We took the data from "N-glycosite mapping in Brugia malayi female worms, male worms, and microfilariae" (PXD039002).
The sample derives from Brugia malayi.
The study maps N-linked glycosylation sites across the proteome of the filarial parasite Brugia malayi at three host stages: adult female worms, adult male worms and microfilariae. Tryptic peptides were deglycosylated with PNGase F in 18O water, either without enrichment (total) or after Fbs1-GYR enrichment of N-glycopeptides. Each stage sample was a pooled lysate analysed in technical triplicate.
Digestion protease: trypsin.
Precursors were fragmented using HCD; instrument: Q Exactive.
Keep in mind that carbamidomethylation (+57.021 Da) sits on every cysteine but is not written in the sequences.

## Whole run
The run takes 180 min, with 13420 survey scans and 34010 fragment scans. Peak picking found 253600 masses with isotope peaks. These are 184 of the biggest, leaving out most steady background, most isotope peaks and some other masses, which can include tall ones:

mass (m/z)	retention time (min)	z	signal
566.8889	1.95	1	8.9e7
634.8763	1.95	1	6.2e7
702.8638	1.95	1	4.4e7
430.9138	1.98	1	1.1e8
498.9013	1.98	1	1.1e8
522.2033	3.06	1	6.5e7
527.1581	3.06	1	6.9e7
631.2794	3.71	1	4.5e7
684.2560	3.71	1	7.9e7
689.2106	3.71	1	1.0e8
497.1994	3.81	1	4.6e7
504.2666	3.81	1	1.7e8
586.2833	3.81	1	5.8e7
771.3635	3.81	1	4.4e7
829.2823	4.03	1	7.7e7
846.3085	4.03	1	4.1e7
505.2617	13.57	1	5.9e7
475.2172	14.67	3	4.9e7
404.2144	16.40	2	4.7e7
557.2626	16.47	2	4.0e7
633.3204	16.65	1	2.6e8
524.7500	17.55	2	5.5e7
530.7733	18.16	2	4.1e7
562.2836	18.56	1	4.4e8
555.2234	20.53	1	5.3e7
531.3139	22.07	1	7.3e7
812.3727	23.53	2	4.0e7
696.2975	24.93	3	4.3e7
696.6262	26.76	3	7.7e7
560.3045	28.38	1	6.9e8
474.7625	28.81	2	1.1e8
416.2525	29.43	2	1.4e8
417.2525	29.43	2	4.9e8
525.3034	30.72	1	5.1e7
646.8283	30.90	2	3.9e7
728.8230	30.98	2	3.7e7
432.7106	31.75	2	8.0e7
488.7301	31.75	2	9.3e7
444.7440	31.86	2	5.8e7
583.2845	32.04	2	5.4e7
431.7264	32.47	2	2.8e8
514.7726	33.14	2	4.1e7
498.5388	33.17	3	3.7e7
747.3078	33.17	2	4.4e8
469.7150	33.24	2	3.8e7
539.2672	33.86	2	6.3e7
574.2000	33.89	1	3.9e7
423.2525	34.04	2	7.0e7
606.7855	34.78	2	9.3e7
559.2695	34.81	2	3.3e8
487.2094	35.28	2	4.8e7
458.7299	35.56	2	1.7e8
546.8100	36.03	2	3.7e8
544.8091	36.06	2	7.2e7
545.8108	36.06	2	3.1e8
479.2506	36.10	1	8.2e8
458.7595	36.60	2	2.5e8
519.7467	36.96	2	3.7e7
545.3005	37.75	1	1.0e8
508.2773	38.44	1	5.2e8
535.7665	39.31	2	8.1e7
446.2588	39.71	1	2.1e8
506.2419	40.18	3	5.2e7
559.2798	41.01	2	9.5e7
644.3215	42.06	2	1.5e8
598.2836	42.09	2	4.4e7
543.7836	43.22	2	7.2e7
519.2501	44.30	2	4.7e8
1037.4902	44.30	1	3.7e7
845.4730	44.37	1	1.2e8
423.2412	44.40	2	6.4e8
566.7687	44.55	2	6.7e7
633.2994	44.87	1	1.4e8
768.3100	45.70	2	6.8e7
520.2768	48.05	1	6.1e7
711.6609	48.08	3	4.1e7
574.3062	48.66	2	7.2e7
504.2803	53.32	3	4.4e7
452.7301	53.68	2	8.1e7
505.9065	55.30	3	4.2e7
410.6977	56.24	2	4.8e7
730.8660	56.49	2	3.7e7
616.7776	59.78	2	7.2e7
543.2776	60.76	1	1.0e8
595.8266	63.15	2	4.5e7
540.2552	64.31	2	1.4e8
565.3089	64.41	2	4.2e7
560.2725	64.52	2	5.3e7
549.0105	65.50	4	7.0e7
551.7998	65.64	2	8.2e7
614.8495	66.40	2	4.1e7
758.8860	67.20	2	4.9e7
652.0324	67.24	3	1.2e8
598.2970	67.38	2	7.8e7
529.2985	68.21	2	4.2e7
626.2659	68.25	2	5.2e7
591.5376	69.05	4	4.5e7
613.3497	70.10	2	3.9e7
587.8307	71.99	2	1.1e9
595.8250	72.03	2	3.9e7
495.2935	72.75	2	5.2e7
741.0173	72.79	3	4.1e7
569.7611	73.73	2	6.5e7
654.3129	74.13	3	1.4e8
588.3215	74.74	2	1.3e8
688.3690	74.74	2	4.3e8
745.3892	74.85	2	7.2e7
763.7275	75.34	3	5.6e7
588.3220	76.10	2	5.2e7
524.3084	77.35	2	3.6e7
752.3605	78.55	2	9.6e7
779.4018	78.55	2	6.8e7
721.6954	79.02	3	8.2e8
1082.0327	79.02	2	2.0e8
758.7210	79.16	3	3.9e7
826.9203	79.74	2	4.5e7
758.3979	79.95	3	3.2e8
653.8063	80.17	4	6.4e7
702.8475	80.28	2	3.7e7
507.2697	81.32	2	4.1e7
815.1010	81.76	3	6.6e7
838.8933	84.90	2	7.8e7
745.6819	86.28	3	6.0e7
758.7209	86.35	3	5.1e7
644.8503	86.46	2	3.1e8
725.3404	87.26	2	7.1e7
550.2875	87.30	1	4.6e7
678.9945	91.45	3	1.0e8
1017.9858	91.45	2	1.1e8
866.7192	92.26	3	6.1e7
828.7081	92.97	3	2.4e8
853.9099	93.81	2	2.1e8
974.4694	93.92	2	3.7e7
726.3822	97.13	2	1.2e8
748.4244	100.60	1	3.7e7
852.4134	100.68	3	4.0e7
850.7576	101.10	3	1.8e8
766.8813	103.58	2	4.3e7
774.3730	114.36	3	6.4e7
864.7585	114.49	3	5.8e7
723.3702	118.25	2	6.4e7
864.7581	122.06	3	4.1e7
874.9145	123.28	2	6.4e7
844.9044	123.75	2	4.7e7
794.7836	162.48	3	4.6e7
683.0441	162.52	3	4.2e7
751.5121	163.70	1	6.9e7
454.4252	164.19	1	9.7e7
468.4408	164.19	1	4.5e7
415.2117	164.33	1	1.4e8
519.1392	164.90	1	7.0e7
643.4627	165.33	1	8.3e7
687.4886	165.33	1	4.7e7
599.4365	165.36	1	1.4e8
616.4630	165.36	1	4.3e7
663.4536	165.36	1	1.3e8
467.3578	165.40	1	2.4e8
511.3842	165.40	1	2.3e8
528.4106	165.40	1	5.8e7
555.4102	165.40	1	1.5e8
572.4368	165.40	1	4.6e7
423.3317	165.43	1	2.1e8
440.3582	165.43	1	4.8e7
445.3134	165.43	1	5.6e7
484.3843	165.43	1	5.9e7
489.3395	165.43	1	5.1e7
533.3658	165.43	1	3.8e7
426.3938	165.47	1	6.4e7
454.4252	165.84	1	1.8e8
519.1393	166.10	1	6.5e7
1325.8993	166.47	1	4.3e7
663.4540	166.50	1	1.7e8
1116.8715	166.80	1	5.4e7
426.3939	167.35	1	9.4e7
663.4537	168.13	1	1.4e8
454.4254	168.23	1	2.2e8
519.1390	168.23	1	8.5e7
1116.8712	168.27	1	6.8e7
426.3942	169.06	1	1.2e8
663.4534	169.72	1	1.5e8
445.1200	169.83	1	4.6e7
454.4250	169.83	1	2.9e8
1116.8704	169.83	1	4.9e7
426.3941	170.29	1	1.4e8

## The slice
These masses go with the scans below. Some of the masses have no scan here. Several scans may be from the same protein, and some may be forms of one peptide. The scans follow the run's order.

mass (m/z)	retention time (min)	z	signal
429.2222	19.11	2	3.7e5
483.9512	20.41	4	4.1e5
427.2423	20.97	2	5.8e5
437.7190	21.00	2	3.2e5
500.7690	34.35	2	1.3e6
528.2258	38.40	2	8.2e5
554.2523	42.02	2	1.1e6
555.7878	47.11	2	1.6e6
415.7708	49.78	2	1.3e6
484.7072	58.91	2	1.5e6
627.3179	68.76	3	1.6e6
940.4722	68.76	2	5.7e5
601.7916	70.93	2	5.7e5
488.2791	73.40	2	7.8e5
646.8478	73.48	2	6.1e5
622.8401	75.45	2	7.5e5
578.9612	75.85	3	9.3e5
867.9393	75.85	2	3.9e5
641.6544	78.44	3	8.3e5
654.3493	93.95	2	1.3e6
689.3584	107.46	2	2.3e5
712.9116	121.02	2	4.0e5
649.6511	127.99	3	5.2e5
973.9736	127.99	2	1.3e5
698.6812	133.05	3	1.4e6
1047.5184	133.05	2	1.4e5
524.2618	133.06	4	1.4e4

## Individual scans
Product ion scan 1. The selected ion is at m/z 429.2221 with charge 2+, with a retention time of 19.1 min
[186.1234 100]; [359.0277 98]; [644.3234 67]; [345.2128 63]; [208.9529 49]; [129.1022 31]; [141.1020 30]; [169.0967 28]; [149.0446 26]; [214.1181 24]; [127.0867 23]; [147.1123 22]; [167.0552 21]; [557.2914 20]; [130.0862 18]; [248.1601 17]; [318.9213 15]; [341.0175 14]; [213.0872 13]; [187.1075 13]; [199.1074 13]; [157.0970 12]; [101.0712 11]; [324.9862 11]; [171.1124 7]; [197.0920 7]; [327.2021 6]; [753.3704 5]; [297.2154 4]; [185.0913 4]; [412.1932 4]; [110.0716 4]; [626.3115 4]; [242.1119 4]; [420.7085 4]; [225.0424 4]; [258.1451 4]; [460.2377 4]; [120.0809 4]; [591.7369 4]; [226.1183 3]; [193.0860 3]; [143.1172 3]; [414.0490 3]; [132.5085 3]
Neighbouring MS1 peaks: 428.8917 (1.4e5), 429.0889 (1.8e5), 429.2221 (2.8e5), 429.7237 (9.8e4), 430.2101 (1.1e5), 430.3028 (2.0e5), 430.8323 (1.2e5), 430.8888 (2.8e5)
Ion assignments:
* 147.1123 = y1
* 248.1601 = y2
* 345.2128 = y3
* 460.2377 = y4
* 557.2914 = y5
* 644.3234 = y6
* 214.1181 = b2
* 129.1022 = y1-H2O
* 130.0862 = y1-NH3
* 327.2021 = y3-H2O
* 626.3115 = y6-H2O
* 197.0920 = b2-NH3
* 186.1234 = a2
* 420.7085 = precursor-NH3++
* 157.0970 = internal SP-CO
* 169.0967 = internal VS-H2O
* 171.1124 = internal PT-CO
* 185.0913 = internal SP
* 187.1075 = internal VS
* 199.1074 = internal PT
* 213.0872 = internal PD
Proposed peptides:
#1 NVSPDPTK, probability 99%
Source protein: N(4)-(beta-N-acetylglucosaminyl)-L-asparaginase (Bm5202, A0A0H5S3B8)

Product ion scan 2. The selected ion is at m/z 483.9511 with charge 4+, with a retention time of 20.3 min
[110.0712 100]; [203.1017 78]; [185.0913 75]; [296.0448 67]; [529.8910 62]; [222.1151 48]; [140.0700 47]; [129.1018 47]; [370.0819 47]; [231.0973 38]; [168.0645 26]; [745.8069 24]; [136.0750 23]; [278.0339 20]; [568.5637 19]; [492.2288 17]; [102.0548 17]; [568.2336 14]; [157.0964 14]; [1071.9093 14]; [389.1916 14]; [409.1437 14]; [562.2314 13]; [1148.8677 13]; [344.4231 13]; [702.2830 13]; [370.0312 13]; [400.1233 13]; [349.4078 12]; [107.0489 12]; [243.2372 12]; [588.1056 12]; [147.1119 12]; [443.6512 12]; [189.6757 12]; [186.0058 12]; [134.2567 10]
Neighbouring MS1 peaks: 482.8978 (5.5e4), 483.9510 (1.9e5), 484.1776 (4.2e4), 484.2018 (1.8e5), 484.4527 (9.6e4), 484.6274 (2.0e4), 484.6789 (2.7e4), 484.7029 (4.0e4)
Ion assignments:
* 147.1119 = y1
* 203.1017 = y3++
* 492.2288 = y4
* 745.8069 = y14++
* 529.8910 = y15+++
* 568.2336 = y16+++
* 231.0973 = b2
* 129.1018 = y1-H2O
* 102.0548 = immonium E
* 110.0712 = immonium H
* 136.0750 = immonium Y
* 568.5637 = y16+++ M+1
Proposed peptides:
#1 TEDPSGSAHSYN(+0.98)GHSEEK, probability 70%
Source protein: Peroxisomal membrane protein PEX14 (Bma-prx-14, A0A0K0JIB2), if the peptide is right

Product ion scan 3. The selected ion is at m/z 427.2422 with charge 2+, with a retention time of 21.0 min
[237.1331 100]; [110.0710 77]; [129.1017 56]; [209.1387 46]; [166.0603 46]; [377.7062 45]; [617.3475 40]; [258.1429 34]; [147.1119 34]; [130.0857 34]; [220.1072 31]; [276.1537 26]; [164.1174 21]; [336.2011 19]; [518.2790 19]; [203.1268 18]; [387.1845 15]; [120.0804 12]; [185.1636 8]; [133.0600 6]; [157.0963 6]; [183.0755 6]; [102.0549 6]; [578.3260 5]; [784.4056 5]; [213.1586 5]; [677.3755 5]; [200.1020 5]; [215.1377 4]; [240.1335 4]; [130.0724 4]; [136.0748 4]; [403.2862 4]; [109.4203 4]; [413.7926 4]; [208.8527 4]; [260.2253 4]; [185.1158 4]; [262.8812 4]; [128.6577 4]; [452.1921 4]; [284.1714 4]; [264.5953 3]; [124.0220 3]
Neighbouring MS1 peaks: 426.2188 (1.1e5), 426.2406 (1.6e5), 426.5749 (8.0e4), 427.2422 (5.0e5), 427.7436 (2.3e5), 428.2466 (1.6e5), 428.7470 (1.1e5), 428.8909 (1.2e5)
Ion assignments:
* 147.1119 = y1
* 276.1537 = y2
* 518.2790 = y4
* 617.3475 = y5
* 377.7062 = y6++
* 237.1331 = b2
* 336.2011 = b3
* 578.3260 = b5
* 129.1017 = y1-H2O
* 130.0857 = y1-NH3
* 258.1429 = y2-H2O
* 387.1845 = y3-H2O
* 209.1387 = a2
* 185.1636 = internal VI-CO
* 213.1586 = internal VI
* 102.0549 = immonium E
* 110.0710 = immonium H
Proposed peptides:
#1 VHVIEEK, probability 99%
Source protein: Peroxisomal membrane protein PEX14 (Bma-prx-14, A0A0K0JIB2)

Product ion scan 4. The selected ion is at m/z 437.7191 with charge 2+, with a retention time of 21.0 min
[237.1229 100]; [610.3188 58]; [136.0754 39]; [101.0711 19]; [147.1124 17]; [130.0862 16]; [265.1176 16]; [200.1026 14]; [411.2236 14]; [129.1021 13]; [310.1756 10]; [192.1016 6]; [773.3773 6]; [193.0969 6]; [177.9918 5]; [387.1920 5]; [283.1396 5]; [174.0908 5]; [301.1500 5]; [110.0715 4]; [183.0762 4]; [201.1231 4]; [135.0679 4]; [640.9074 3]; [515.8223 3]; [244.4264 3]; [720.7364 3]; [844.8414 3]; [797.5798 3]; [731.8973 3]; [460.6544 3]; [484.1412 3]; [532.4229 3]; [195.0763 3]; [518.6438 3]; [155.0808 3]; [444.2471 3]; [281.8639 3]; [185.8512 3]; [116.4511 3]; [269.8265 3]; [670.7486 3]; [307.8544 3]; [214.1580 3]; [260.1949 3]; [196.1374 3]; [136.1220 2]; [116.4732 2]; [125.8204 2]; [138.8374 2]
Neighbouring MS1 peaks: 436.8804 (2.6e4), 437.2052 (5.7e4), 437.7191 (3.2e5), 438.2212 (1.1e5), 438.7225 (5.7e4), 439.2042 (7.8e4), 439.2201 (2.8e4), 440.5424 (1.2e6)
Ion assignments:
* 147.1124 = y1
* 310.1756 = y2
* 411.2236 = y3
* 610.3188 = y5
* 773.3773 = y6
* 387.1920 = y6++
* 265.1176 = b2
* 129.1021 = y1-H2O
* 130.0862 = y1-NH3
* 237.1229 = a2
* 200.1026 = internal AQ
* 283.1396 = internal AQT-H2O
* 301.1500 = internal AQT
* 101.0711 = immonium Q
* 136.0754 = immonium Y
Proposed peptides:
#1 TYAQTYK, probability 95%
Source protein: Sulfhydryl oxidase (Bm7853, A0A4E9EZ91)

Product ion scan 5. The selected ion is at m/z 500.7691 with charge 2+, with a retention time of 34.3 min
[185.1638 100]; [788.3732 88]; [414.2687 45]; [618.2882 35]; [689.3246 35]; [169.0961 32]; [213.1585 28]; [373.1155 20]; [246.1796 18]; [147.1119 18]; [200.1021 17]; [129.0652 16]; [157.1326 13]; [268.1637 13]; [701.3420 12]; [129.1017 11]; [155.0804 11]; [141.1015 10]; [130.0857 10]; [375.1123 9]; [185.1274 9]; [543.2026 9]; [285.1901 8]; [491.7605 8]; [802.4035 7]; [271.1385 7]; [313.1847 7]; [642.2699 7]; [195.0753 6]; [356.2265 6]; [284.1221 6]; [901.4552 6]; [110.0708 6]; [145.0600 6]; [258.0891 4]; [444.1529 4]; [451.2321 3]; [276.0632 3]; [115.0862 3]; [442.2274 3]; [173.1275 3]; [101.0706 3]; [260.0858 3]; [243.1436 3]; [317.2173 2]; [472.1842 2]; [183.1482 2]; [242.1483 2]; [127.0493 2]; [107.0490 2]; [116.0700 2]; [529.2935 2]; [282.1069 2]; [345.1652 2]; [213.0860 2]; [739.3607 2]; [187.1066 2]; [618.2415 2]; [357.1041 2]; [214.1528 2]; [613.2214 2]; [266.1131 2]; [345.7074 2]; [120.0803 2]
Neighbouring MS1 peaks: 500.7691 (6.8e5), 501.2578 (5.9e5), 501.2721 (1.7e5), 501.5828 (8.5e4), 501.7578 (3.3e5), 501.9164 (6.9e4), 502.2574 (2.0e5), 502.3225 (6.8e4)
Ion assignments:
* 147.1119 = y1
* 246.1796 = y2
* 317.2173 = y3
* 414.2687 = y4
* 529.2935 = y5
* 701.3420 = y7
* 788.3732 = y8
* 901.4552 = y9
* 451.2321 = y9++
* 213.1585 = b2
* 129.1017 = y1-H2O
* 130.0857 = y1-NH3
* 442.2274 = y9-H2O++
* 185.1638 = a2
* 491.7605 = precursor-H2O++
* 127.0493 = internal SG-H2O
* 141.1015 = internal PA-CO
* 145.0600 = internal SG
* 169.0961 = internal PA
* 213.0860 = internal DP
* 260.0858 = internal SGD
* 268.1637 = internal PAV
* 284.1221 = internal DPA
* 375.1123 = internal SGDD
Proposed peptides:
#1 VLSGDDPAVK, probability 99%
Source protein: Bm9715, isoform a (Bm9715, A0A0J9XSZ6)
Further peaks fit a co-eluting peptide: AGAIAPCDVK, 2+, precursor 501.26. Ions: b2 129.0652, b3 200.1021, b4 313.1847, y5 618.2882, y6 689.3246, y7 802.4035

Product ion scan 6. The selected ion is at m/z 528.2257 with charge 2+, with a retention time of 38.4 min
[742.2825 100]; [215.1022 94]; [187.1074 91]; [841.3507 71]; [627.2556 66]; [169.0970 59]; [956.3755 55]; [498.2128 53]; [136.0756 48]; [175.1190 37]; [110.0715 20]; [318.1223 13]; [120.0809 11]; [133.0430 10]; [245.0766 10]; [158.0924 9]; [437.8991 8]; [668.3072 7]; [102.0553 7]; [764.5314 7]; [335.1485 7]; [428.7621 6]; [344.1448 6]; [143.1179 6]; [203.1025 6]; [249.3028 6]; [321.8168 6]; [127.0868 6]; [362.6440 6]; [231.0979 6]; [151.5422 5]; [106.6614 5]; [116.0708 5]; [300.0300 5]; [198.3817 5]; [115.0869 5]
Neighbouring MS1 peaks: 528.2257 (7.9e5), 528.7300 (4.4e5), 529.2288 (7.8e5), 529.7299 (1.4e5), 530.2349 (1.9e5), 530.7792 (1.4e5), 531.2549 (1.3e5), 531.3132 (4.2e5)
Ion assignments:
* 175.1190 = y1
* 335.1485 = y2
* 498.2128 = y3
* 627.2556 = y4
* 742.2825 = y5
* 841.3507 = y6
* 956.3755 = y7
* 215.1022 = b2
* 158.0924 = y1-NH3
* 318.1223 = y2-NH3
* 187.1074 = a2
* 245.0766 = internal DE
* 344.1448 = internal VDE
* 102.0553 = immonium E
* 133.0430 = immonium C(cam)
* 136.0756 = immonium Y
Proposed peptides:
#1 VDVDEYCR, probability 99%
Source protein: Bm9715, isoform a (Bm9715, A0A0J9XSZ6)

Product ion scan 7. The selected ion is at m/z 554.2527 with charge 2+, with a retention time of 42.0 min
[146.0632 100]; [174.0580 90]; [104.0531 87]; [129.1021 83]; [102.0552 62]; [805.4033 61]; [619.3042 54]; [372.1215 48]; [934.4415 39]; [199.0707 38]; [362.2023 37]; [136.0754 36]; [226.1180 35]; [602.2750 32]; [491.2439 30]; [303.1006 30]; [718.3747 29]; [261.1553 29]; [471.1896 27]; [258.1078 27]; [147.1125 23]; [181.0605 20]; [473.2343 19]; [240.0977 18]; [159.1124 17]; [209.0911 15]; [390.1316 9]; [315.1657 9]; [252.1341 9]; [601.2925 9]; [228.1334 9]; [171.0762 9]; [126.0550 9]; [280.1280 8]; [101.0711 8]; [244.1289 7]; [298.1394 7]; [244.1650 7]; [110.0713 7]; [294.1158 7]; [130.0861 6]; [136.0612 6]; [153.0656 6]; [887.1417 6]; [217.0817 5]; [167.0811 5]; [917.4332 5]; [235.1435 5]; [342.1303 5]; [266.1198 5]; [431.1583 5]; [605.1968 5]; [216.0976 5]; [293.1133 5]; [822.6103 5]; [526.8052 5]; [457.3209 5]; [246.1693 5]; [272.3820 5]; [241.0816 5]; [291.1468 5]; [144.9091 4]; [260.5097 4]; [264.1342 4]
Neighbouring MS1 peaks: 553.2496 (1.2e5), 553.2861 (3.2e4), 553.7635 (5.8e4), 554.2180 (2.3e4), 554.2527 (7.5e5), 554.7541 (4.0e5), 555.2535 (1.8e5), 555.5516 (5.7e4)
Ion assignments:
* 147.1125 = y1
* 261.1553 = y2
* 362.2023 = y3
* 491.2439 = y4
* 619.3042 = y5
* 718.3747 = y6
* 805.4033 = y7
* 934.4415 = y8
* 174.0580 = b1
* 303.1006 = b2
* 390.1316 = b3
* 129.1021 = y1-H2O
* 130.0861 = y1-NH3
* 244.1289 = y2-NH3
* 473.2343 = y4-H2O
* 601.2925 = y5-H2O
* 602.2750 = y5-NH3
* 372.1215 = b3-H2O
* 471.1896 = b4-H2O
* 146.0632 = a1
* 199.0707 = internal ES-H2O
* 216.0976 = internal TN
* 217.0817 = internal ES
* 228.1334 = internal VQ
* 240.0977 = internal QE-H2O
* 258.1078 = internal QE
* 315.1657 = internal SVQ
* 101.0711 = immonium Q
* 102.0552 = immonium E
* 104.0531 = immonium M
Proposed peptides:
#1 (+42.01)-MESVQETNK, probability 99%
Source protein: AcidPPc domain-containing protein (Bm17567, A0A4E9FJF6)

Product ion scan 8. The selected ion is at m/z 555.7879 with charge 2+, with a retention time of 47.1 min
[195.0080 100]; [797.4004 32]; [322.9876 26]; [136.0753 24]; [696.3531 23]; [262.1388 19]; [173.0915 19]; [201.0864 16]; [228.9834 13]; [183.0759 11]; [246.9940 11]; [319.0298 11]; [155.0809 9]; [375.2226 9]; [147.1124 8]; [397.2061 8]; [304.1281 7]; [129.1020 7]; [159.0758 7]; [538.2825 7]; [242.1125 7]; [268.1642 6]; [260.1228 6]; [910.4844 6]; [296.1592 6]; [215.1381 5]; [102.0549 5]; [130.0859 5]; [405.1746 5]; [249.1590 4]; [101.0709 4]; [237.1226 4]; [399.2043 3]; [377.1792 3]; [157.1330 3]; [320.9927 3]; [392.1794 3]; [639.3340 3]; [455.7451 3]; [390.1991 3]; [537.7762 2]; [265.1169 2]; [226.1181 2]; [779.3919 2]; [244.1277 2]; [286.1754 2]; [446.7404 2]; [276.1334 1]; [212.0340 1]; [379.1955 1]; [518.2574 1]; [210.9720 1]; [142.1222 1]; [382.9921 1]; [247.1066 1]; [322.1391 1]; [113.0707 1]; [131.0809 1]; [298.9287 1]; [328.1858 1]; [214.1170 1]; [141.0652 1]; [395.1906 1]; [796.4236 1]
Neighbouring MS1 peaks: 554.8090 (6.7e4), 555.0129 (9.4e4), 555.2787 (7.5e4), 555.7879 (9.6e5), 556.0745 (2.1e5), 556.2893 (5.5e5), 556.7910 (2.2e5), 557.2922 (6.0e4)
Ion assignments:
* 147.1124 = y1
* 262.1388 = y2
* 375.2226 = y3
* 538.2825 = y4
* 639.3340 = y5
* 696.3531 = y6
* 797.4004 = y7
* 399.2043 = y7++
* 910.4844 = y8
* 455.7451 = y8++
* 201.0864 = b2
* 129.1020 = y1-H2O
* 130.0859 = y1-NH3
* 244.1277 = y2-H2O
* 779.3919 = y7-H2O
* 390.1991 = y7-H2O++
* 446.7404 = y8-H2O++
* 183.0759 = b2-H2O
* 296.1592 = b3-H2O
* 397.2061 = b4-H2O
* 102.0549 = a1
* 173.0915 = a2
* 286.1754 = a3
* 131.0809 = internal TG-CO
* 141.0652 = internal TG-H2O
* 159.0758 = internal TG
* 215.1381 = internal IT
* 237.1226 = internal TY-CO
* 242.1125 = internal TGT-H2O
* 247.1066 = internal TY-H2O
* 260.1228 = internal TGT
* 265.1169 = internal TY
* 304.1281 = internal GTY-H2O
* 322.1391 = internal GTY
* 392.1794 = internal YID
* 136.0753 = immonium Y
Proposed peptides:
#1 EAITGTYIDK, probability 99%
Source protein: Small ribosomal subunit protein uS17 (bma-rps-11, A0A0J9XUF9)

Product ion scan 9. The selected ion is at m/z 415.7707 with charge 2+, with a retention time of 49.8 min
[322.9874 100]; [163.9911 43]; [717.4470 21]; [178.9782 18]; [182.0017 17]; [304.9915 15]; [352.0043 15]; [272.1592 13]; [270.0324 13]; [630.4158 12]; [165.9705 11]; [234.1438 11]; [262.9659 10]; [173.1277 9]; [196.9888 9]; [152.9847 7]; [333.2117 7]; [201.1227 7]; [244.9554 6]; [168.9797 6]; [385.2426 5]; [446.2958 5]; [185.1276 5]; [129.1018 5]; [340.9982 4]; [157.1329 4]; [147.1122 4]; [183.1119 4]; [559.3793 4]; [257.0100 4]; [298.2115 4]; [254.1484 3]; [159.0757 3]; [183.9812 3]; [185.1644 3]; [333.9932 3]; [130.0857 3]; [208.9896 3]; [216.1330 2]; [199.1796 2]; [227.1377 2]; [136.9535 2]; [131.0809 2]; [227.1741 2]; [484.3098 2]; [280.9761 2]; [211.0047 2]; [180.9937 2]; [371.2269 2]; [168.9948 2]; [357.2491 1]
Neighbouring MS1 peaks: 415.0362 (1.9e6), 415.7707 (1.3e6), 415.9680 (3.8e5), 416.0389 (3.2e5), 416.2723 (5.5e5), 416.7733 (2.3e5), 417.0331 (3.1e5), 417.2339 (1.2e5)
Ion assignments:
* 147.1122 = y1
* 234.1438 = y2
* 333.2117 = y3
* 446.2958 = y4
* 559.3793 = y5
* 630.4158 = y6
* 717.4470 = y7
* 201.1227 = b2
* 272.1592 = b3
* 385.2426 = b4
* 129.1018 = y1-H2O
* 130.0857 = y1-NH3
* 216.1330 = y2-H2O
* 183.1119 = b2-H2O
* 254.1484 = b3-H2O
* 173.1277 = a2
* 357.2491 = a4
* 298.2115 = internal AIL
Proposed peptides:
#1 ISAILVSK, probability 99%
Source protein: Peroxisomal membrane protein PEX14 (Bma-prx-14, A0A0K0JIB2)

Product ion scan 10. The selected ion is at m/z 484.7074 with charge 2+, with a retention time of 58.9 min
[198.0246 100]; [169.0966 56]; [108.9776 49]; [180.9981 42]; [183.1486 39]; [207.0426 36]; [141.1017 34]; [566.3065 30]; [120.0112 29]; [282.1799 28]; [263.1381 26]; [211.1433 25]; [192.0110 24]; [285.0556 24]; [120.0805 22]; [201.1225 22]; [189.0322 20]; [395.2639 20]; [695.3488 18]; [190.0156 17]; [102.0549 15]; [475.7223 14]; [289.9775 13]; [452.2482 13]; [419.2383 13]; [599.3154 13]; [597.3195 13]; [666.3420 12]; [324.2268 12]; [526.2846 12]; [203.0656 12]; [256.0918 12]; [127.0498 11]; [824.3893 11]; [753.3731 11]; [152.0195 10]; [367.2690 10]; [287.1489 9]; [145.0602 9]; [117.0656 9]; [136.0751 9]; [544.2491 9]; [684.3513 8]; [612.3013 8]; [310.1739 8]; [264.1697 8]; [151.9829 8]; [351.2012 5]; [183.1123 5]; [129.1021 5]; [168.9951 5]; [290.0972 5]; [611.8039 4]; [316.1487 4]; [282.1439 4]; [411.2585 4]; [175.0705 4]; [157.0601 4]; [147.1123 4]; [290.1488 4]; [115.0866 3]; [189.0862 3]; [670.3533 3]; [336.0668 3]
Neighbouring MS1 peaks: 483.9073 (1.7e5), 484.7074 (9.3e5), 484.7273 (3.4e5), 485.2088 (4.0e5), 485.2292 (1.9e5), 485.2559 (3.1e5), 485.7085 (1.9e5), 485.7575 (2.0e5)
Ion assignments: none
Proposed peptides: unassigned

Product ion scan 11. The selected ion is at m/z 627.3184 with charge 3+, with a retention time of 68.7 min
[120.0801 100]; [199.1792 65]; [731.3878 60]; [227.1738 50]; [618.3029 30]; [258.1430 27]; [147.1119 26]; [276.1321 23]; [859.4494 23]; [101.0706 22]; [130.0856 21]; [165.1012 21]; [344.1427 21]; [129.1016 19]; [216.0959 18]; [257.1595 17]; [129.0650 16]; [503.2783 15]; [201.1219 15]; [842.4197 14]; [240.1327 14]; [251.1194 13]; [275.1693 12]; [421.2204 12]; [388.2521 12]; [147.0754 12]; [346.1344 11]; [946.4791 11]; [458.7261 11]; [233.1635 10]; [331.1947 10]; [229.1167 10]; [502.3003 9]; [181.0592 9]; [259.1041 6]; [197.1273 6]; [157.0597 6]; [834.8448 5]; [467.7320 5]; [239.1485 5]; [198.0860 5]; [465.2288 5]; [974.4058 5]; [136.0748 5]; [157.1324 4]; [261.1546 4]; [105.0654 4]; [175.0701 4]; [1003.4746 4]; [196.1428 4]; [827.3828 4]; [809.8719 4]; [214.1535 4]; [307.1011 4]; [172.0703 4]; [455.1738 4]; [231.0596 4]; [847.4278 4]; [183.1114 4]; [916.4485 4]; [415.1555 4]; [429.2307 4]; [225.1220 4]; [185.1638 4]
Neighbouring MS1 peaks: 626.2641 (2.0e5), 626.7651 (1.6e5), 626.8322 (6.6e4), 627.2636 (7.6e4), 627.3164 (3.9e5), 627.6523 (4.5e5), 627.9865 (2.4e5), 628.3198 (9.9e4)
Ion assignments:
* 147.1119 = y1
* 275.1693 = y2
* 388.2521 = y3
* 503.2783 = y4
* 618.3029 = y5
* 731.3878 = y6
* 859.4494 = y7
* 946.4791 = y8
* 827.3828 = y15++
* 227.1738 = b2
* 502.3003 = b4
* 847.4278 = b8
* 129.1016 = y1-H2O
* 130.0856 = y1-NH3
* 257.1595 = y2-H2O
* 258.1430 = y2-NH3
* 842.4197 = y7-NH3
* 421.2204 = y7-H2O++
* 465.2288 = y8-NH3++
* 916.4485 = b9-H2O
* 1003.4746 = b10-H2O
* 199.1792 = a2
* 147.0754 = internal SS-CO
* 157.0597 = internal SS-H2O
* 172.0703 = internal GN
* 175.0701 = internal SS
* 198.0860 = internal QS-H2O
* 201.1219 = internal LD-CO
* 216.0959 = internal QS
* 229.1167 = internal LD
* 231.0596 = internal DD
* 259.1041 = internal SGN
* 276.1321 = internal FQ
* 344.1427 = internal LDD
* 346.1344 = internal SSGN
* 101.0706 = immonium Q
* 120.0801 = immonium F
Proposed peptides:
#1 ILFQSSGNSSQLDDIQK, probability 99%
Source protein: Peroxisomal membrane protein PEX14 (Bma-prx-14, A0A0K0JIB2)

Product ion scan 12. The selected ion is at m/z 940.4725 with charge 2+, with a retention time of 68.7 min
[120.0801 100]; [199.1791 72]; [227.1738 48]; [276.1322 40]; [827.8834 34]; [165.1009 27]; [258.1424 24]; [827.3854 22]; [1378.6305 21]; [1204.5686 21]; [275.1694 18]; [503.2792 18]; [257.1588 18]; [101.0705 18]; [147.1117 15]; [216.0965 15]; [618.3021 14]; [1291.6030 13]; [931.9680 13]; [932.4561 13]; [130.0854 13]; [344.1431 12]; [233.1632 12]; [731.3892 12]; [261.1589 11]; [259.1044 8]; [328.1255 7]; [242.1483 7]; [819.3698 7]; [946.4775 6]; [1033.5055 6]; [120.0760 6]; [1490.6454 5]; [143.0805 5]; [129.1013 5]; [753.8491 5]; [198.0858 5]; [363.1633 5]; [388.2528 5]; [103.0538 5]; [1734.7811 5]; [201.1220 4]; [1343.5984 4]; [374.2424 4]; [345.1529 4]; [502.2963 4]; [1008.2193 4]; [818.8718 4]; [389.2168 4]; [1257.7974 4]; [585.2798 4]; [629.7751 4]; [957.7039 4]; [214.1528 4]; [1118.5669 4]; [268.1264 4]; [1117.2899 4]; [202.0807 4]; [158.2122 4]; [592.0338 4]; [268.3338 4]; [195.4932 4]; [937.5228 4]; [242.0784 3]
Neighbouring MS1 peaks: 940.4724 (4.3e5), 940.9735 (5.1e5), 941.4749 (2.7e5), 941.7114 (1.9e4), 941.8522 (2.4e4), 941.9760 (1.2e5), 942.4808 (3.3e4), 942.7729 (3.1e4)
The same neutral mass as scan 11, in a different charge state and at about the same time. The peaks in common include that scan's y1, y2, y3, y4, y5, y6, y8 and y15++.
Ion assignments:
* 147.1117 = y1
* 275.1694 = y2
* 388.2528 = y3
* 503.2792 = y4
* 618.3021 = y5
* 731.3892 = y6
* 946.4775 = y8
* 1033.5055 = y9
* 1204.5686 = y11
* 1291.6030 = y12
* 1378.6305 = y13
* 753.8491 = y14++
* 827.3854 = y15++
* 227.1738 = b2
* 374.2424 = b3
* 502.2963 = b4
* 129.1013 = y1-H2O
* 130.0854 = y1-NH3
* 257.1588 = y2-H2O
* 258.1424 = y2-NH3
* 818.8718 = y15-NH3++
* 199.1791 = a2
* 198.0858 = internal QS-H2O
* 202.0807 = internal NS
* 214.1528 = internal QL-CO
* 216.0965 = internal QS
* 233.1632 = internal LF-CO
* 242.1483 = internal QL
* 259.1044 = internal SGN
* 261.1589 = internal LF
* 276.1322 = internal FQ
* 344.1431 = internal LDD
* 345.1529 = internal FQS-H2O
* 363.1633 = internal FQS
* 389.2168 = internal LFQ
* 101.0705 = immonium Q
* 120.0801 = immonium F
* 819.3698 = y15-NH3++ M+1
* 827.8834 = y15++ M+1
Proposed peptides:
#1 ILFQSSGNSSQLDDIQK, probability 99%
Source protein: Peroxisomal membrane protein PEX14 (Bma-prx-14, A0A0K0JIB2)

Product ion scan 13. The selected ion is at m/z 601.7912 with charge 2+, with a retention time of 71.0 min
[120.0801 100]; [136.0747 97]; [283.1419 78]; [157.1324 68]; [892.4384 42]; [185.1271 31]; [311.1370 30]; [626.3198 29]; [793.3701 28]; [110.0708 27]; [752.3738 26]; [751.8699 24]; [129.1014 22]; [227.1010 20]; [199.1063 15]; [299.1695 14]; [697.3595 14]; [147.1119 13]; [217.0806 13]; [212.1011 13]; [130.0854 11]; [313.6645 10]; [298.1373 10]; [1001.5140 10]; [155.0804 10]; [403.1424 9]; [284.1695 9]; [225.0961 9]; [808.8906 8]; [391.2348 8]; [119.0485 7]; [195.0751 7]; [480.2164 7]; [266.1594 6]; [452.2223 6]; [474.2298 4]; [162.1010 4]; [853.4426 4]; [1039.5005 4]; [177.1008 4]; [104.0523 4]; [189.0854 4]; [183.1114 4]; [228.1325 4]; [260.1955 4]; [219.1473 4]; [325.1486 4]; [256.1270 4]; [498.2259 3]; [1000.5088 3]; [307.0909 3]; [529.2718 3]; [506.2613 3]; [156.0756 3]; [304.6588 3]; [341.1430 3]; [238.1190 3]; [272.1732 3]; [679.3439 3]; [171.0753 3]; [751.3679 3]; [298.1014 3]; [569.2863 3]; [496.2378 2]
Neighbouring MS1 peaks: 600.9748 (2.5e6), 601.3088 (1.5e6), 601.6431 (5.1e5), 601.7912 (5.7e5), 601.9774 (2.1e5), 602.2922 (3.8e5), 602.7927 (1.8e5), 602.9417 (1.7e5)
Ion assignments:
* 147.1119 = y1
* 260.1955 = y2
* 391.2348 = y3
* 506.2613 = y4
* 793.3701 = y7
* 892.4384 = y8
* 1039.5005 = y9
* 311.1370 = b2
* 129.1014 = y1-H2O
* 130.0854 = y1-NH3
* 283.1419 = a2
* 189.0854 = internal SE-CO
* 217.0806 = internal SE
* 403.1424 = internal SEAD
* 104.0523 = immonium M
* 120.0801 = immonium F
* 136.0747 = immonium Y
Proposed peptides:
#1 YFVSEADMLK, probability 99%
Source protein: Sulfhydryl oxidase (Bm7853, A0A4E9EZ91)

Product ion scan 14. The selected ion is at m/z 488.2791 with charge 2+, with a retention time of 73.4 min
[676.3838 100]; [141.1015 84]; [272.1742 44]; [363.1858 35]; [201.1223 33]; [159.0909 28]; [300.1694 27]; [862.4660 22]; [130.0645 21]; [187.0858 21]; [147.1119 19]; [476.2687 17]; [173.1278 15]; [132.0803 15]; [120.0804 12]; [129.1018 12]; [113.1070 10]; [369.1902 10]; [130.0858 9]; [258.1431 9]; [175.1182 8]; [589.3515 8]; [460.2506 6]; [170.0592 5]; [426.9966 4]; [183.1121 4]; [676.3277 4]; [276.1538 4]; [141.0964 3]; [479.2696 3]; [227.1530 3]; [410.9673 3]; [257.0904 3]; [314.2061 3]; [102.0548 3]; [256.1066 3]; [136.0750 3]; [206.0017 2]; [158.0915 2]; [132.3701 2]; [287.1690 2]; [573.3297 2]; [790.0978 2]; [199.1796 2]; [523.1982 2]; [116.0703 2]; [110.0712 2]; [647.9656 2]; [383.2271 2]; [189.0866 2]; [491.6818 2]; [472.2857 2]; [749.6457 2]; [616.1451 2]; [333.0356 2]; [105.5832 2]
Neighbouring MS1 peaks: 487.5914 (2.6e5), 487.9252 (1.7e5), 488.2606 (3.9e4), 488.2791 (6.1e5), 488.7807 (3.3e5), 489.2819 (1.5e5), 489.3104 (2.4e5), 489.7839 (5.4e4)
Ion assignments:
* 147.1119 = y1
* 276.1538 = y2
* 363.1858 = y3
* 476.2687 = y4
* 589.3515 = y5
* 676.3838 = y6
* 862.4660 = y7
* 300.1694 = b2
* 129.1018 = y1-H2O
* 130.0858 = y1-NH3
* 258.1431 = y2-H2O
* 369.1902 = b3-H2O
* 272.1742 = a2
* 479.2696 = precursor-H2O++
* 173.1278 = internal SL-CO
* 183.1121 = internal SL-H2O
* 201.1223 = internal SL
* 314.2061 = internal SLI
* 102.0548 = immonium E
* 159.0909 = immonium W
Proposed peptides:
#1 LWSLISEK, probability 99%
Source protein: Large ribosomal subunit protein uL15 (Bm13898, A0A0K0IZF4)

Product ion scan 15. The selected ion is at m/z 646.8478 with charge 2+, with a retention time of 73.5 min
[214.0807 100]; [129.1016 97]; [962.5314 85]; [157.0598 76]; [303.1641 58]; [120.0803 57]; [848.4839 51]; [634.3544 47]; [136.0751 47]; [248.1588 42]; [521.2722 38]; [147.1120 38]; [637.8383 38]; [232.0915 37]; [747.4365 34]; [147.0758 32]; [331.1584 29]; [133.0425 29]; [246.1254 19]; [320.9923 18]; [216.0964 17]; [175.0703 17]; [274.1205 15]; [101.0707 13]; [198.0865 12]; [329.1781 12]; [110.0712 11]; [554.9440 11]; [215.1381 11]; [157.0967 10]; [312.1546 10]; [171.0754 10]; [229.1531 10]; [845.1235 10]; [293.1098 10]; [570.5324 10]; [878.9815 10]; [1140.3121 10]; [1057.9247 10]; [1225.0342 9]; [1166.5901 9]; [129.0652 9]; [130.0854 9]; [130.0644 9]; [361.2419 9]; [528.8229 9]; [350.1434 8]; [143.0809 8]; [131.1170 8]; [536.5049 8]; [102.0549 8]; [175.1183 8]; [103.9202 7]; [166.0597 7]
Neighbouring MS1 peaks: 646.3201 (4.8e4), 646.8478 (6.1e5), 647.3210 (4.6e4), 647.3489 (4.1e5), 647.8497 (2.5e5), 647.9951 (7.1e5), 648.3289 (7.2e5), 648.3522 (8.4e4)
Ion assignments:
* 147.1120 = y1
* 248.1588 = y2
* 361.2419 = y3
* 521.2722 = y4
* 634.3544 = y5
* 747.4365 = y6
* 848.4839 = y7
* 962.5314 = y8
* 175.0703 = b2
* 232.0915 = b3
* 331.1584 = b4
* 129.1016 = y1-H2O
* 130.0854 = y1-NH3
* 157.0598 = b2-H2O
* 214.0807 = b3-H2O
* 147.0758 = a2
* 303.1641 = a4
* 637.8383 = precursor-H2O++
* 157.0967 = internal GV
* 198.0865 = internal NT-H2O
* 215.1381 = internal TL
* 216.0964 = internal NT
* 246.1254 = internal LC-CO
* 274.1205 = internal LC
* 329.1781 = internal NTL
* 133.0425 = immonium C(cam)
Proposed peptides:
#1 SSGVNTLLCLTK, probability 99%
Source protein: Peroxisomal membrane protein PEX14 (Bma-prx-14, A0A0K0JIB2)

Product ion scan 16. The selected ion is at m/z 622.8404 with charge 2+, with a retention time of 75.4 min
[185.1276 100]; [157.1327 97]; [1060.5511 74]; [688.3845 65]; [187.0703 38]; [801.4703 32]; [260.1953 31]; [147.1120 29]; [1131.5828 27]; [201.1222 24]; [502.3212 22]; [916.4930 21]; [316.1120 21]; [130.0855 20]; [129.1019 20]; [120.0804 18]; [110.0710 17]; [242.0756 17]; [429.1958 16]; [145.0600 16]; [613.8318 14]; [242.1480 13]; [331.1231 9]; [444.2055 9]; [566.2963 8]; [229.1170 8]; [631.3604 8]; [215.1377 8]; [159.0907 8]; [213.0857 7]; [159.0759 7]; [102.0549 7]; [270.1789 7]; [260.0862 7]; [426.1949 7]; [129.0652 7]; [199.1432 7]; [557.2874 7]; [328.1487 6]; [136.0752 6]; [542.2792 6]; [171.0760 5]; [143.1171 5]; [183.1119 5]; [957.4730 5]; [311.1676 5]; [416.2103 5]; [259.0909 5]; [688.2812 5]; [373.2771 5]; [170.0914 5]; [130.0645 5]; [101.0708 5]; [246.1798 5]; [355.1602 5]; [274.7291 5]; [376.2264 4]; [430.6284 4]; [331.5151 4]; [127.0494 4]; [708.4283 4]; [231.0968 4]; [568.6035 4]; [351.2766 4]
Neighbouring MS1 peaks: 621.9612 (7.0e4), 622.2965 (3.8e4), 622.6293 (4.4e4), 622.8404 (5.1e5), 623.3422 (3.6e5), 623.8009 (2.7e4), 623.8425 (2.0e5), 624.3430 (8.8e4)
Ion assignments:
* 147.1120 = y1
* 260.1953 = y2
* 373.2771 = y3
* 502.3212 = y4
* 631.3604 = y5
* 688.3845 = y6
* 801.4703 = y7
* 916.4930 = y8
* 1060.5511 = y10
* 1131.5828 = y11
* 566.2963 = y11++
* 185.1276 = b2
* 242.1480 = b3
* 444.2055 = b5
* 557.2874 = b6
* 129.1019 = y1-H2O
* 130.0855 = y1-NH3
* 311.1676 = b4-H2O
* 426.1949 = b5-H2O
* 157.1327 = a2
* 416.2103 = a5
* 613.8318 = precursor-H2O++
* 101.0708 = internal AG-CO
* 127.0494 = internal GS-H2O
* 129.0652 = internal AG
* 145.0600 = internal GS
* 159.0759 = internal GE-CO
* 187.0703 = internal GE
* 201.1222 = internal DI-CO
* 229.1170 = internal DI
* 231.0968 = internal EE-CO
* 242.0756 = internal GSD-H2O
* 259.0909 = internal EE
* 260.0862 = internal GSD
* 316.1120 = internal GEE
* 331.1231 = internal AGSD
* 429.1958 = internal IGEE
* 102.0549 = immonium E
Proposed peptides:
#1 LAGSDIGEELLK, probability 99%
Source protein: procollagen-proline 4-dioxygenase (bma-dpy-18.2, A0A1P6BZ71)

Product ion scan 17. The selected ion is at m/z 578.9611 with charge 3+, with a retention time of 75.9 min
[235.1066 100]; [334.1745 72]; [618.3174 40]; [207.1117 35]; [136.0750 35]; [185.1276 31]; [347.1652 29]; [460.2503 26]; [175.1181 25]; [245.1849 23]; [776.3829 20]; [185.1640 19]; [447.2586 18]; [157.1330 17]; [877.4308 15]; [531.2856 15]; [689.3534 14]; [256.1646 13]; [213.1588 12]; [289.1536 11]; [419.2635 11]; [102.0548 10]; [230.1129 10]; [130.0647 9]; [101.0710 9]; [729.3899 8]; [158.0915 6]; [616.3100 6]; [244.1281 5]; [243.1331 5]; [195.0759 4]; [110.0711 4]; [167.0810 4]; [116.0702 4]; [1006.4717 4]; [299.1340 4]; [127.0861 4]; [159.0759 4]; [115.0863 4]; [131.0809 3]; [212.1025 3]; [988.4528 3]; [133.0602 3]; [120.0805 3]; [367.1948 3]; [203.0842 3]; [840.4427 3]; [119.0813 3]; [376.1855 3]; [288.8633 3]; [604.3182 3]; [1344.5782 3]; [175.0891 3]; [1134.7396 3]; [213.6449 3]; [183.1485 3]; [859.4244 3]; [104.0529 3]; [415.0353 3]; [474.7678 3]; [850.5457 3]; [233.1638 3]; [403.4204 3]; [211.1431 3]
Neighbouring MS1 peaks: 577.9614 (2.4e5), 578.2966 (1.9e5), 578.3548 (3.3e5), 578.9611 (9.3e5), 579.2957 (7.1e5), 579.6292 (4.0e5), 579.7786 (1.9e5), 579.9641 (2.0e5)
Ion assignments:
* 175.1181 = y1
* 347.1652 = y3
* 460.2503 = y4
* 531.2856 = y5
* 618.3174 = y6
* 689.3534 = y7
* 776.3829 = y8
* 877.4308 = y9
* 1006.4717 = y10
* 185.1276 = b2
* 256.1646 = b3
* 616.3100 = b6
* 729.3899 = b7
* 158.0915 = y1-NH3
* 859.4244 = y9-H2O
* 157.1330 = a2
* 212.1025 = internal ASA-H2O
* 230.1129 = internal ASA
* 101.0710 = immonium Q
* 102.0548 = immonium E
* 104.0529 = immonium M
Proposed peptides:
#1 IAAMTQLETSASAIGDR, probability 99%
Source protein: Bm4518 (bma-tmed-12, A0A0K0JF10)

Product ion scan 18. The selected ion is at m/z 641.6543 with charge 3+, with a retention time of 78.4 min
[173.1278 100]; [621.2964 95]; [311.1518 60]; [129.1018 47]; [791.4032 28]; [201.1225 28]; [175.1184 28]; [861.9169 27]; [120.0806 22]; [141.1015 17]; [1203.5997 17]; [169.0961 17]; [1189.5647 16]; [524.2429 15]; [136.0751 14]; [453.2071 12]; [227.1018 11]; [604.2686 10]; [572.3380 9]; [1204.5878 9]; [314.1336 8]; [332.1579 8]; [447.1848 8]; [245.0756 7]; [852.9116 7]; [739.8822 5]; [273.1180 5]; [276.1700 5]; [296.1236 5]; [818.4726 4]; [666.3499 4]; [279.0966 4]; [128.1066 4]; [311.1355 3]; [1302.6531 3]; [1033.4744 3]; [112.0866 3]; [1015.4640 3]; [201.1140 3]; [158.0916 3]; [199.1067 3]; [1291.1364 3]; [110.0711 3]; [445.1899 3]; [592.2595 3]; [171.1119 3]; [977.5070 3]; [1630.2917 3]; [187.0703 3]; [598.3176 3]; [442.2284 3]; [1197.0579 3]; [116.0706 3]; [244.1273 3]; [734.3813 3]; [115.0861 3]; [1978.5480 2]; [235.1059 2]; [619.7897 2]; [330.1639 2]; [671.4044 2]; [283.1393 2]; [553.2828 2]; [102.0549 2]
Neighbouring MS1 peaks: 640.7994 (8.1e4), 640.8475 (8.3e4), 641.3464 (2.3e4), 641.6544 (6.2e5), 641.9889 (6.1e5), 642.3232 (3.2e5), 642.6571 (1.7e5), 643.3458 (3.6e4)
Ion assignments:
* 175.1184 = y1
* 453.2071 = y3
* 524.2429 = y4
* 621.2964 = y5
* 311.1518 = y5++
* 734.3813 = y6
* 791.4032 = y7
* 977.5070 = y9
* 1203.5997 = y11
* 666.3499 = y12++
* 739.8822 = y13++
* 861.9169 = y15++
* 201.1225 = b2
* 330.1639 = b3
* 445.1899 = b4
* 592.2595 = b5
* 1033.4744 = b9
* 1189.5647 = b11
* 1302.6531 = b12
* 158.0916 = y1-NH3
* 273.1180 = y2-NH3
* 604.2686 = y5-NH3
* 852.9116 = y15-H2O++
* 1015.4640 = b9-H2O
* 173.1278 = a2
* 141.1015 = internal PA-CO
* 169.0961 = internal PA
* 171.1119 = internal GL
* 199.1067 = internal PE-CO
* 227.1018 = internal PE
* 235.1059 = internal AY
* 244.1273 = internal SVG
* 245.0756 = internal ED
* 276.1700 = internal FK
* 279.0966 = internal YD
* 296.1236 = internal PES-H2O
* 314.1336 = internal PES
* 332.1579 = internal PAY
* 442.2284 = internal KPES
* 447.1848 = internal PAYD
* 102.0549 = immonium E
* 112.0866 = immonium R-NH3
* 120.0806 = immonium F
* 136.0751 = immonium Y
Proposed peptides:
#1 SLEDFKPESVGLPAYDR, probability 99%
Source protein: Bm9715, isoform a (Bm9715, A0A0J9XSZ6)

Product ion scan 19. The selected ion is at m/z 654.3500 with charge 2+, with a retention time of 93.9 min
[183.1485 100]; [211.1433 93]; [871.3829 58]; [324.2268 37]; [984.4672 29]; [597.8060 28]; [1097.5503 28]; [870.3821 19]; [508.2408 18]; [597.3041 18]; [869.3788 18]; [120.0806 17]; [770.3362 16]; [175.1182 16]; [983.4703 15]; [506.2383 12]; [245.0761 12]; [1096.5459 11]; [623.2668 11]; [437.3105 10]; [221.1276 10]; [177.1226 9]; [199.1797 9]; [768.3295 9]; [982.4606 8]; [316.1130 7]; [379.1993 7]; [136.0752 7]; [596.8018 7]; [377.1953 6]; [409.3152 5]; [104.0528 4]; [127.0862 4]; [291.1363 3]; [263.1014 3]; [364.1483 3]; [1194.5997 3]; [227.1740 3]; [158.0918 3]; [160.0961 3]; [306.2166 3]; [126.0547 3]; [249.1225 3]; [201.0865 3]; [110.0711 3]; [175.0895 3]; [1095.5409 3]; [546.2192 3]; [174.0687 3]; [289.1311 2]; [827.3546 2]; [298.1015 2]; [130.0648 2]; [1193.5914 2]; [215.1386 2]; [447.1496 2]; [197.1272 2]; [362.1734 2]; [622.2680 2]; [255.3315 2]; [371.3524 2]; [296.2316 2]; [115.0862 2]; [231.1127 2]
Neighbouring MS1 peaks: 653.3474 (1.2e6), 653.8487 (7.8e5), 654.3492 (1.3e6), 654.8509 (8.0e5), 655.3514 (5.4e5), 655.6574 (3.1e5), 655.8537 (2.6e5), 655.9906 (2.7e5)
Ion assignments:
* 175.1182 = y1
* 377.1953 = y3
* 506.2383 = y4
* 768.3295 = y6
* 869.3788 = y7
* 982.4606 = y8
* 1095.5409 = y9
* 596.8018 = y10++
* 211.1433 = b2
* 324.2268 = b3
* 437.3105 = b4
* 158.0918 = y1-NH3
* 289.1311 = y2-NH3
* 306.2166 = b3-H2O
* 183.1485 = a2
* 296.2316 = a3
* 409.3152 = a4
* 197.1272 = internal IT-H2O
* 199.1797 = internal LI-CO
* 201.0865 = internal EA
* 215.1386 = internal IT
* 221.1276 = internal TF-CO
* 227.1740 = internal LI
* 231.1127 = internal TF-H2O
* 245.0761 = internal DE
* 249.1225 = internal TF
* 263.1014 = internal FD
* 298.1015 = internal DEA-H2O
* 316.1130 = internal DEA
* 364.1483 = internal TFD
* 447.1496 = internal DEAM
* 104.0528 = immonium M
* 120.0806 = immonium F
* 597.3041 = y10++ M+1
* 597.8060 = y10++ M+2
* 870.3821 = y7 M+1
* 871.3829 = y7 M+2
* 983.4703 = y8 M+1
* 984.4672 = y8 M+2
* 1096.5459 = y9 M+1
* 1097.5503 = y9 M+2
Proposed peptides:
#1 LPLITFDEAMR as its M+2 isotope, probability 99%
Source protein: AcidPPc domain-containing protein (Bm17567, A0A4E9FJF6)

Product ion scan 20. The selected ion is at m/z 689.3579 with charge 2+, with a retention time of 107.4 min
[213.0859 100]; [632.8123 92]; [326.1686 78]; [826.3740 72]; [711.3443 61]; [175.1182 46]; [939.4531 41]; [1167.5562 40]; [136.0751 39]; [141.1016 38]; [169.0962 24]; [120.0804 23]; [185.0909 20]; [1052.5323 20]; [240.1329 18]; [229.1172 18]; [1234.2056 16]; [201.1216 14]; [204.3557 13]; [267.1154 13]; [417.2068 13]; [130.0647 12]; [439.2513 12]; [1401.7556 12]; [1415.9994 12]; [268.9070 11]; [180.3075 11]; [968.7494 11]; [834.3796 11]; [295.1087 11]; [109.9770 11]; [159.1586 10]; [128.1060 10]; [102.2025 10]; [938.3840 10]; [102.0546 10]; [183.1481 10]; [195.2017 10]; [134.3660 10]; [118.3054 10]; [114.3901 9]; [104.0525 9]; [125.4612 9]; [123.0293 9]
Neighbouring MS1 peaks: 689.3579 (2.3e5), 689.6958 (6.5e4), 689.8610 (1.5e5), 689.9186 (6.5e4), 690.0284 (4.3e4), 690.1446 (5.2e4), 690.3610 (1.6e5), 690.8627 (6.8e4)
Ion assignments:
* 175.1182 = y1
* 711.3443 = y5
* 826.3740 = y6
* 939.4531 = y7
* 1052.5323 = y8
* 1167.5562 = y9
* 632.8123 = y10++
* 326.1686 = b3
* 439.2513 = b4
* 183.1481 = a2
* 185.0909 = internal PD-CO
* 201.1216 = internal DL-CO
* 213.0859 = internal PD
* 229.1172 = internal DL
* 267.1154 = internal MY-CO
* 295.1087 = internal MY
* 102.0546 = immonium E
* 104.0525 = immonium M
* 136.0751 = immonium Y
Proposed peptides:
#1 IPDLLDMYIER, probability 99%
Source protein: procollagen-proline 4-dioxygenase (bma-dpy-18.2, A0A1P6BZ71)

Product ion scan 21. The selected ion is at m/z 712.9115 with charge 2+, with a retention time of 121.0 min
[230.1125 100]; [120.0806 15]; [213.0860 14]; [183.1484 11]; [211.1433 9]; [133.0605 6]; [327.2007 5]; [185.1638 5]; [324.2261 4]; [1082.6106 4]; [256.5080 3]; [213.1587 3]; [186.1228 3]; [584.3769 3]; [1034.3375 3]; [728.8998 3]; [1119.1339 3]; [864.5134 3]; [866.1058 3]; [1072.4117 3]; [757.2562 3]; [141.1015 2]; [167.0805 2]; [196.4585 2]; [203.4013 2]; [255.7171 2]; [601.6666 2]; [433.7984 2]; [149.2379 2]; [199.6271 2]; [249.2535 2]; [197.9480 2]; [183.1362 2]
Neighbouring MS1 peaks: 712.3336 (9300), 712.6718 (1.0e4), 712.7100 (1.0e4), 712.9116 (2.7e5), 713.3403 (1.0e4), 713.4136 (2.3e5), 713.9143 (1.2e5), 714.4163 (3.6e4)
Ion assignments:
* 133.0605 = y1
* 230.1125 = y2
* 213.1587 = b2
* 327.2007 = b3
* 1082.6106 = b10
* 213.0860 = y2-NH3
* 185.1638 = a2
* 183.1484 = internal PI-CO
* 211.1433 = internal PI
* 324.2261 = internal PIL
* 584.3769 = internal PILFI
* 120.0806 = immonium F
Proposed peptides:
#1 LVNVDAPILFIPN, probability 70%
Source protein: Aspartyl aminopeptidase (bma-dnpp-1, A0A0J9XTG1), if the peptide is right

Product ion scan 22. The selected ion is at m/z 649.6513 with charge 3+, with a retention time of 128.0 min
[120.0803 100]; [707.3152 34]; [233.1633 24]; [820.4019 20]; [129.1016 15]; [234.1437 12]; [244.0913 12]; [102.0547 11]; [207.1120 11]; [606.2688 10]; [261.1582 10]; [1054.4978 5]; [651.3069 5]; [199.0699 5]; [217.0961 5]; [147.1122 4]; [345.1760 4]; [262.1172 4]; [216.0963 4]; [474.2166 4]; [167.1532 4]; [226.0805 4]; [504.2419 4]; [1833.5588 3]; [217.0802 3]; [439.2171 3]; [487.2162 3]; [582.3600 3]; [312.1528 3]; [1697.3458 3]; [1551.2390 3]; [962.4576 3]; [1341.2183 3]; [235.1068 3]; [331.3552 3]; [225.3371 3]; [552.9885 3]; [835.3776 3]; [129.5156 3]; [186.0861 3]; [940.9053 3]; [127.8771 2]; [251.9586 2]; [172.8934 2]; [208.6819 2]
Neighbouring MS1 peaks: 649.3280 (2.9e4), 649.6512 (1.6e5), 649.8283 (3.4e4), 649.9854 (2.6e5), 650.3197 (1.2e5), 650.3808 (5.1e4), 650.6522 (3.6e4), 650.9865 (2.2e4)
Ion assignments:
* 147.1122 = y1
* 234.1437 = y2
* 606.2688 = y5
* 707.3152 = y6
* 820.4019 = y7
* 1054.4978 = y9
* 261.1582 = b2
* 651.3069 = b5
* 129.1016 = y1-H2O
* 345.1760 = y3-H2O
* 474.2166 = y4-H2O
* 835.3776 = y14-NH3++
* 962.4576 = b8-H2O
* 233.1633 = a2
* 199.0699 = internal ES-H2O
* 207.1120 = internal SF-CO
* 216.0963 = internal TN
* 217.0802 = internal ES
* 217.0961 = internal SF-H2O
* 226.0805 = internal NE-H2O
* 235.1068 = internal SF
* 244.0913 = internal NE
* 262.1172 = internal FN
* 504.2419 = internal FNEL
* 102.0547 = immonium E
* 120.0803 = immonium F
Proposed peptides:
#1 LFFNELESFLTNEESK, probability 99%
Source protein: Sulfhydryl oxidase (Bm7853, A0A4E9EZ91)

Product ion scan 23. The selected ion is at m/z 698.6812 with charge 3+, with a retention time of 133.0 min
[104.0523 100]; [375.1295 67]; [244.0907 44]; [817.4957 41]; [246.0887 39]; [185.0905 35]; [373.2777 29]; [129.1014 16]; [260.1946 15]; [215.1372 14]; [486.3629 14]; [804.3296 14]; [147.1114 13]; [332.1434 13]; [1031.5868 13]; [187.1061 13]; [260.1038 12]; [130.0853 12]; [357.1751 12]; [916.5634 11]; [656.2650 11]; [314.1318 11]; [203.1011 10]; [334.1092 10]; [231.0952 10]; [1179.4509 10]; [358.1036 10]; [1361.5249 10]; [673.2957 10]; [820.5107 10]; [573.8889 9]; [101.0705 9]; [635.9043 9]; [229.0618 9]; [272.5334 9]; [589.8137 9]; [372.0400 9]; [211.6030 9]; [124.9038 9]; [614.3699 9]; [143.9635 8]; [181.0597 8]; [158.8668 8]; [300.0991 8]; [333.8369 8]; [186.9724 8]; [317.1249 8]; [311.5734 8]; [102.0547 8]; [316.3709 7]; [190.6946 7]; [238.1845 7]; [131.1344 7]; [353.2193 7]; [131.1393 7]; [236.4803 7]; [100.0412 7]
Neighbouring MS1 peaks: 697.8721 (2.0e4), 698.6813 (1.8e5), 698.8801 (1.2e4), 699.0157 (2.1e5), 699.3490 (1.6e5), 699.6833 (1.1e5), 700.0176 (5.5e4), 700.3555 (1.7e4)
Ion assignments:
* 147.1114 = y1
* 260.1946 = y2
* 373.2777 = y3
* 486.3629 = y4
* 817.4957 = y7
* 916.5634 = y8
* 1031.5868 = y9
* 246.0887 = b2
* 375.1295 = b3
* 673.2957 = b6
* 804.3296 = b7
* 129.1014 = y1-H2O
* 130.0853 = y1-NH3
* 229.0618 = b2-NH3
* 358.1036 = b3-NH3
* 656.2650 = b6-NH3
* 185.0905 = internal TT-H2O
* 203.1011 = internal TT
* 231.0952 = internal TE
* 244.0907 = internal NE
* 260.1038 = internal MQ
* 314.1318 = internal TTE-H2O
* 317.1249 = internal QGM
* 332.1434 = internal TTE
* 357.1751 = internal NEL
* 101.0705 = immonium Q
* 102.0547 = immonium E
* 104.0523 = immonium M
Proposed peptides:
#1 MNELQGMMQDVTTELLLK, probability 99%
Source protein: Peroxisomal membrane protein PEX14 (Bma-prx-14, A0A0K0JIB2)

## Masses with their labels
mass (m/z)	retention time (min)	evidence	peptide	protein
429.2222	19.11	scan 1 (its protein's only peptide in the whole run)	NVSPDPTK	N(4)-(beta-N-acetylglucosaminyl)-L-asparaginase (A0A0H5S3B8) (rests on one peptide)
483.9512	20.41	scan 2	TEDPSGSAHSYN(+0.98)GHSEEK (uncertain)	Bma-prx-14, if the peptide is right
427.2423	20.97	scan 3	VHVIEEK	Bma-prx-14
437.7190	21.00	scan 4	TYAQTYK	Sulfhydryl oxidase (A0A4E9EZ91)
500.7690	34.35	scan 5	VLSGDDPAVK	Bm9715, isoform a (A0A0J9XSZ6)
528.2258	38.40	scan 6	VDVDEYCR	Bm9715, isoform a (A0A0J9XSZ6)
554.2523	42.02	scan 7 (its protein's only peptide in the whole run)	(+42.01)-MESVQETNK	AcidPPc domain-containing protein (A0A4E9FJF6) (rests on one peptide)
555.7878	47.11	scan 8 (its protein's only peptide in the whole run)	EAITGTYIDK	bma-rps-11 (rests on one peptide)
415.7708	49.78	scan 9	ISAILVSK	Bma-prx-14
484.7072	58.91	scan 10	unknown	-
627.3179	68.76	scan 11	ILFQSSGNSSQLDDIQK	Bma-prx-14
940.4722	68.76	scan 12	ILFQSSGNSSQLDDIQK	Bma-prx-14
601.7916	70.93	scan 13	YFVSEADMLK	Sulfhydryl oxidase (A0A4E9EZ91)
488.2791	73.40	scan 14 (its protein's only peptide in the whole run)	LWSLISEK	Large ribosomal subunit protein uL15 (A0A0K0IZF4) (rests on one peptide)
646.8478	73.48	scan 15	SSGVNTLLCLTK	Bma-prx-14
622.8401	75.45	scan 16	LAGSDIGEELLK	bma-dpy-18.2
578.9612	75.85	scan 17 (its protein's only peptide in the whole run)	IAAMTQLETSASAIGDR	bma-tmed-12 (rests on one peptide)
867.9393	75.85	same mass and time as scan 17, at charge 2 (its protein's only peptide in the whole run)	IAAMTQLETSASAIGDR	bma-tmed-12 (rests on one peptide)
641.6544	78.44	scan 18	SLEDFKPESVGLPAYDR	Bm9715, isoform a (A0A0J9XSZ6)
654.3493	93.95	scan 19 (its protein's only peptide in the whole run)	LPLITFDEAMR as its M+2 isotope	AcidPPc domain-containing protein (A0A4E9FJF6) (rests on one peptide)
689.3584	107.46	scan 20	IPDLLDMYIER	bma-dpy-18.2
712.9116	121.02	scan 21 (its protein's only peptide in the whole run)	LVNVDAPILFIPN (uncertain)	bma-dnpp-1, if the peptide is right (rests on one peptide)
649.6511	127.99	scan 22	LFFNELESFLTNEESK	Sulfhydryl oxidase (A0A4E9EZ91)
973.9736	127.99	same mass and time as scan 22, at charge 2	LFFNELESFLTNEESK	Sulfhydryl oxidase (A0A4E9EZ91)
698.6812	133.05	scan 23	MNELQGMMQDVTTELLLK	Bma-prx-14
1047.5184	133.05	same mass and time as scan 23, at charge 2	MNELQGMMQDVTTELLLK	Bma-prx-14
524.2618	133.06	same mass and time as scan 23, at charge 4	MNELQGMMQDVTTELLLK	Bma-prx-14

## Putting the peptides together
- Scans 3, 9, 11, 12, 15 and 23: 5 peptides of Peroxisomal membrane protein PEX14 (Bma-prx-14, A0A0K0JIB2). These scans cover residues 104-115, 150-174, 188-204 and 209-216 of its 296 residues. Scan 2 may belong here too.
- Scans 4, 13 and 22: 3 peptides of Sulfhydryl oxidase (Bm7853, A0A4E9EZ91). These scans cover residues 95-101, 281-296 and 321-330 of its 586 residues.
- Scans 5, 6 and 18: 3 peptides of Bm9715, isoform a (Bm9715, A0A0J9XSZ6). These scans cover residues 89-96, 158-167 and 238-254 of its 258 residues.
- Scans 7 and 19: 2 peptides of AcidPPc domain-containing protein (Bm17567, A0A4E9FJF6). These scans cover residues 1-9 and 287-297 of its 307 residues.
- Scans 16 and 20: 2 peptides of procollagen-proline 4-dioxygenase (bma-dpy-18.2, A0A1P6BZ71). These scans cover residues 36-46 and 99-110 of its 541 residues.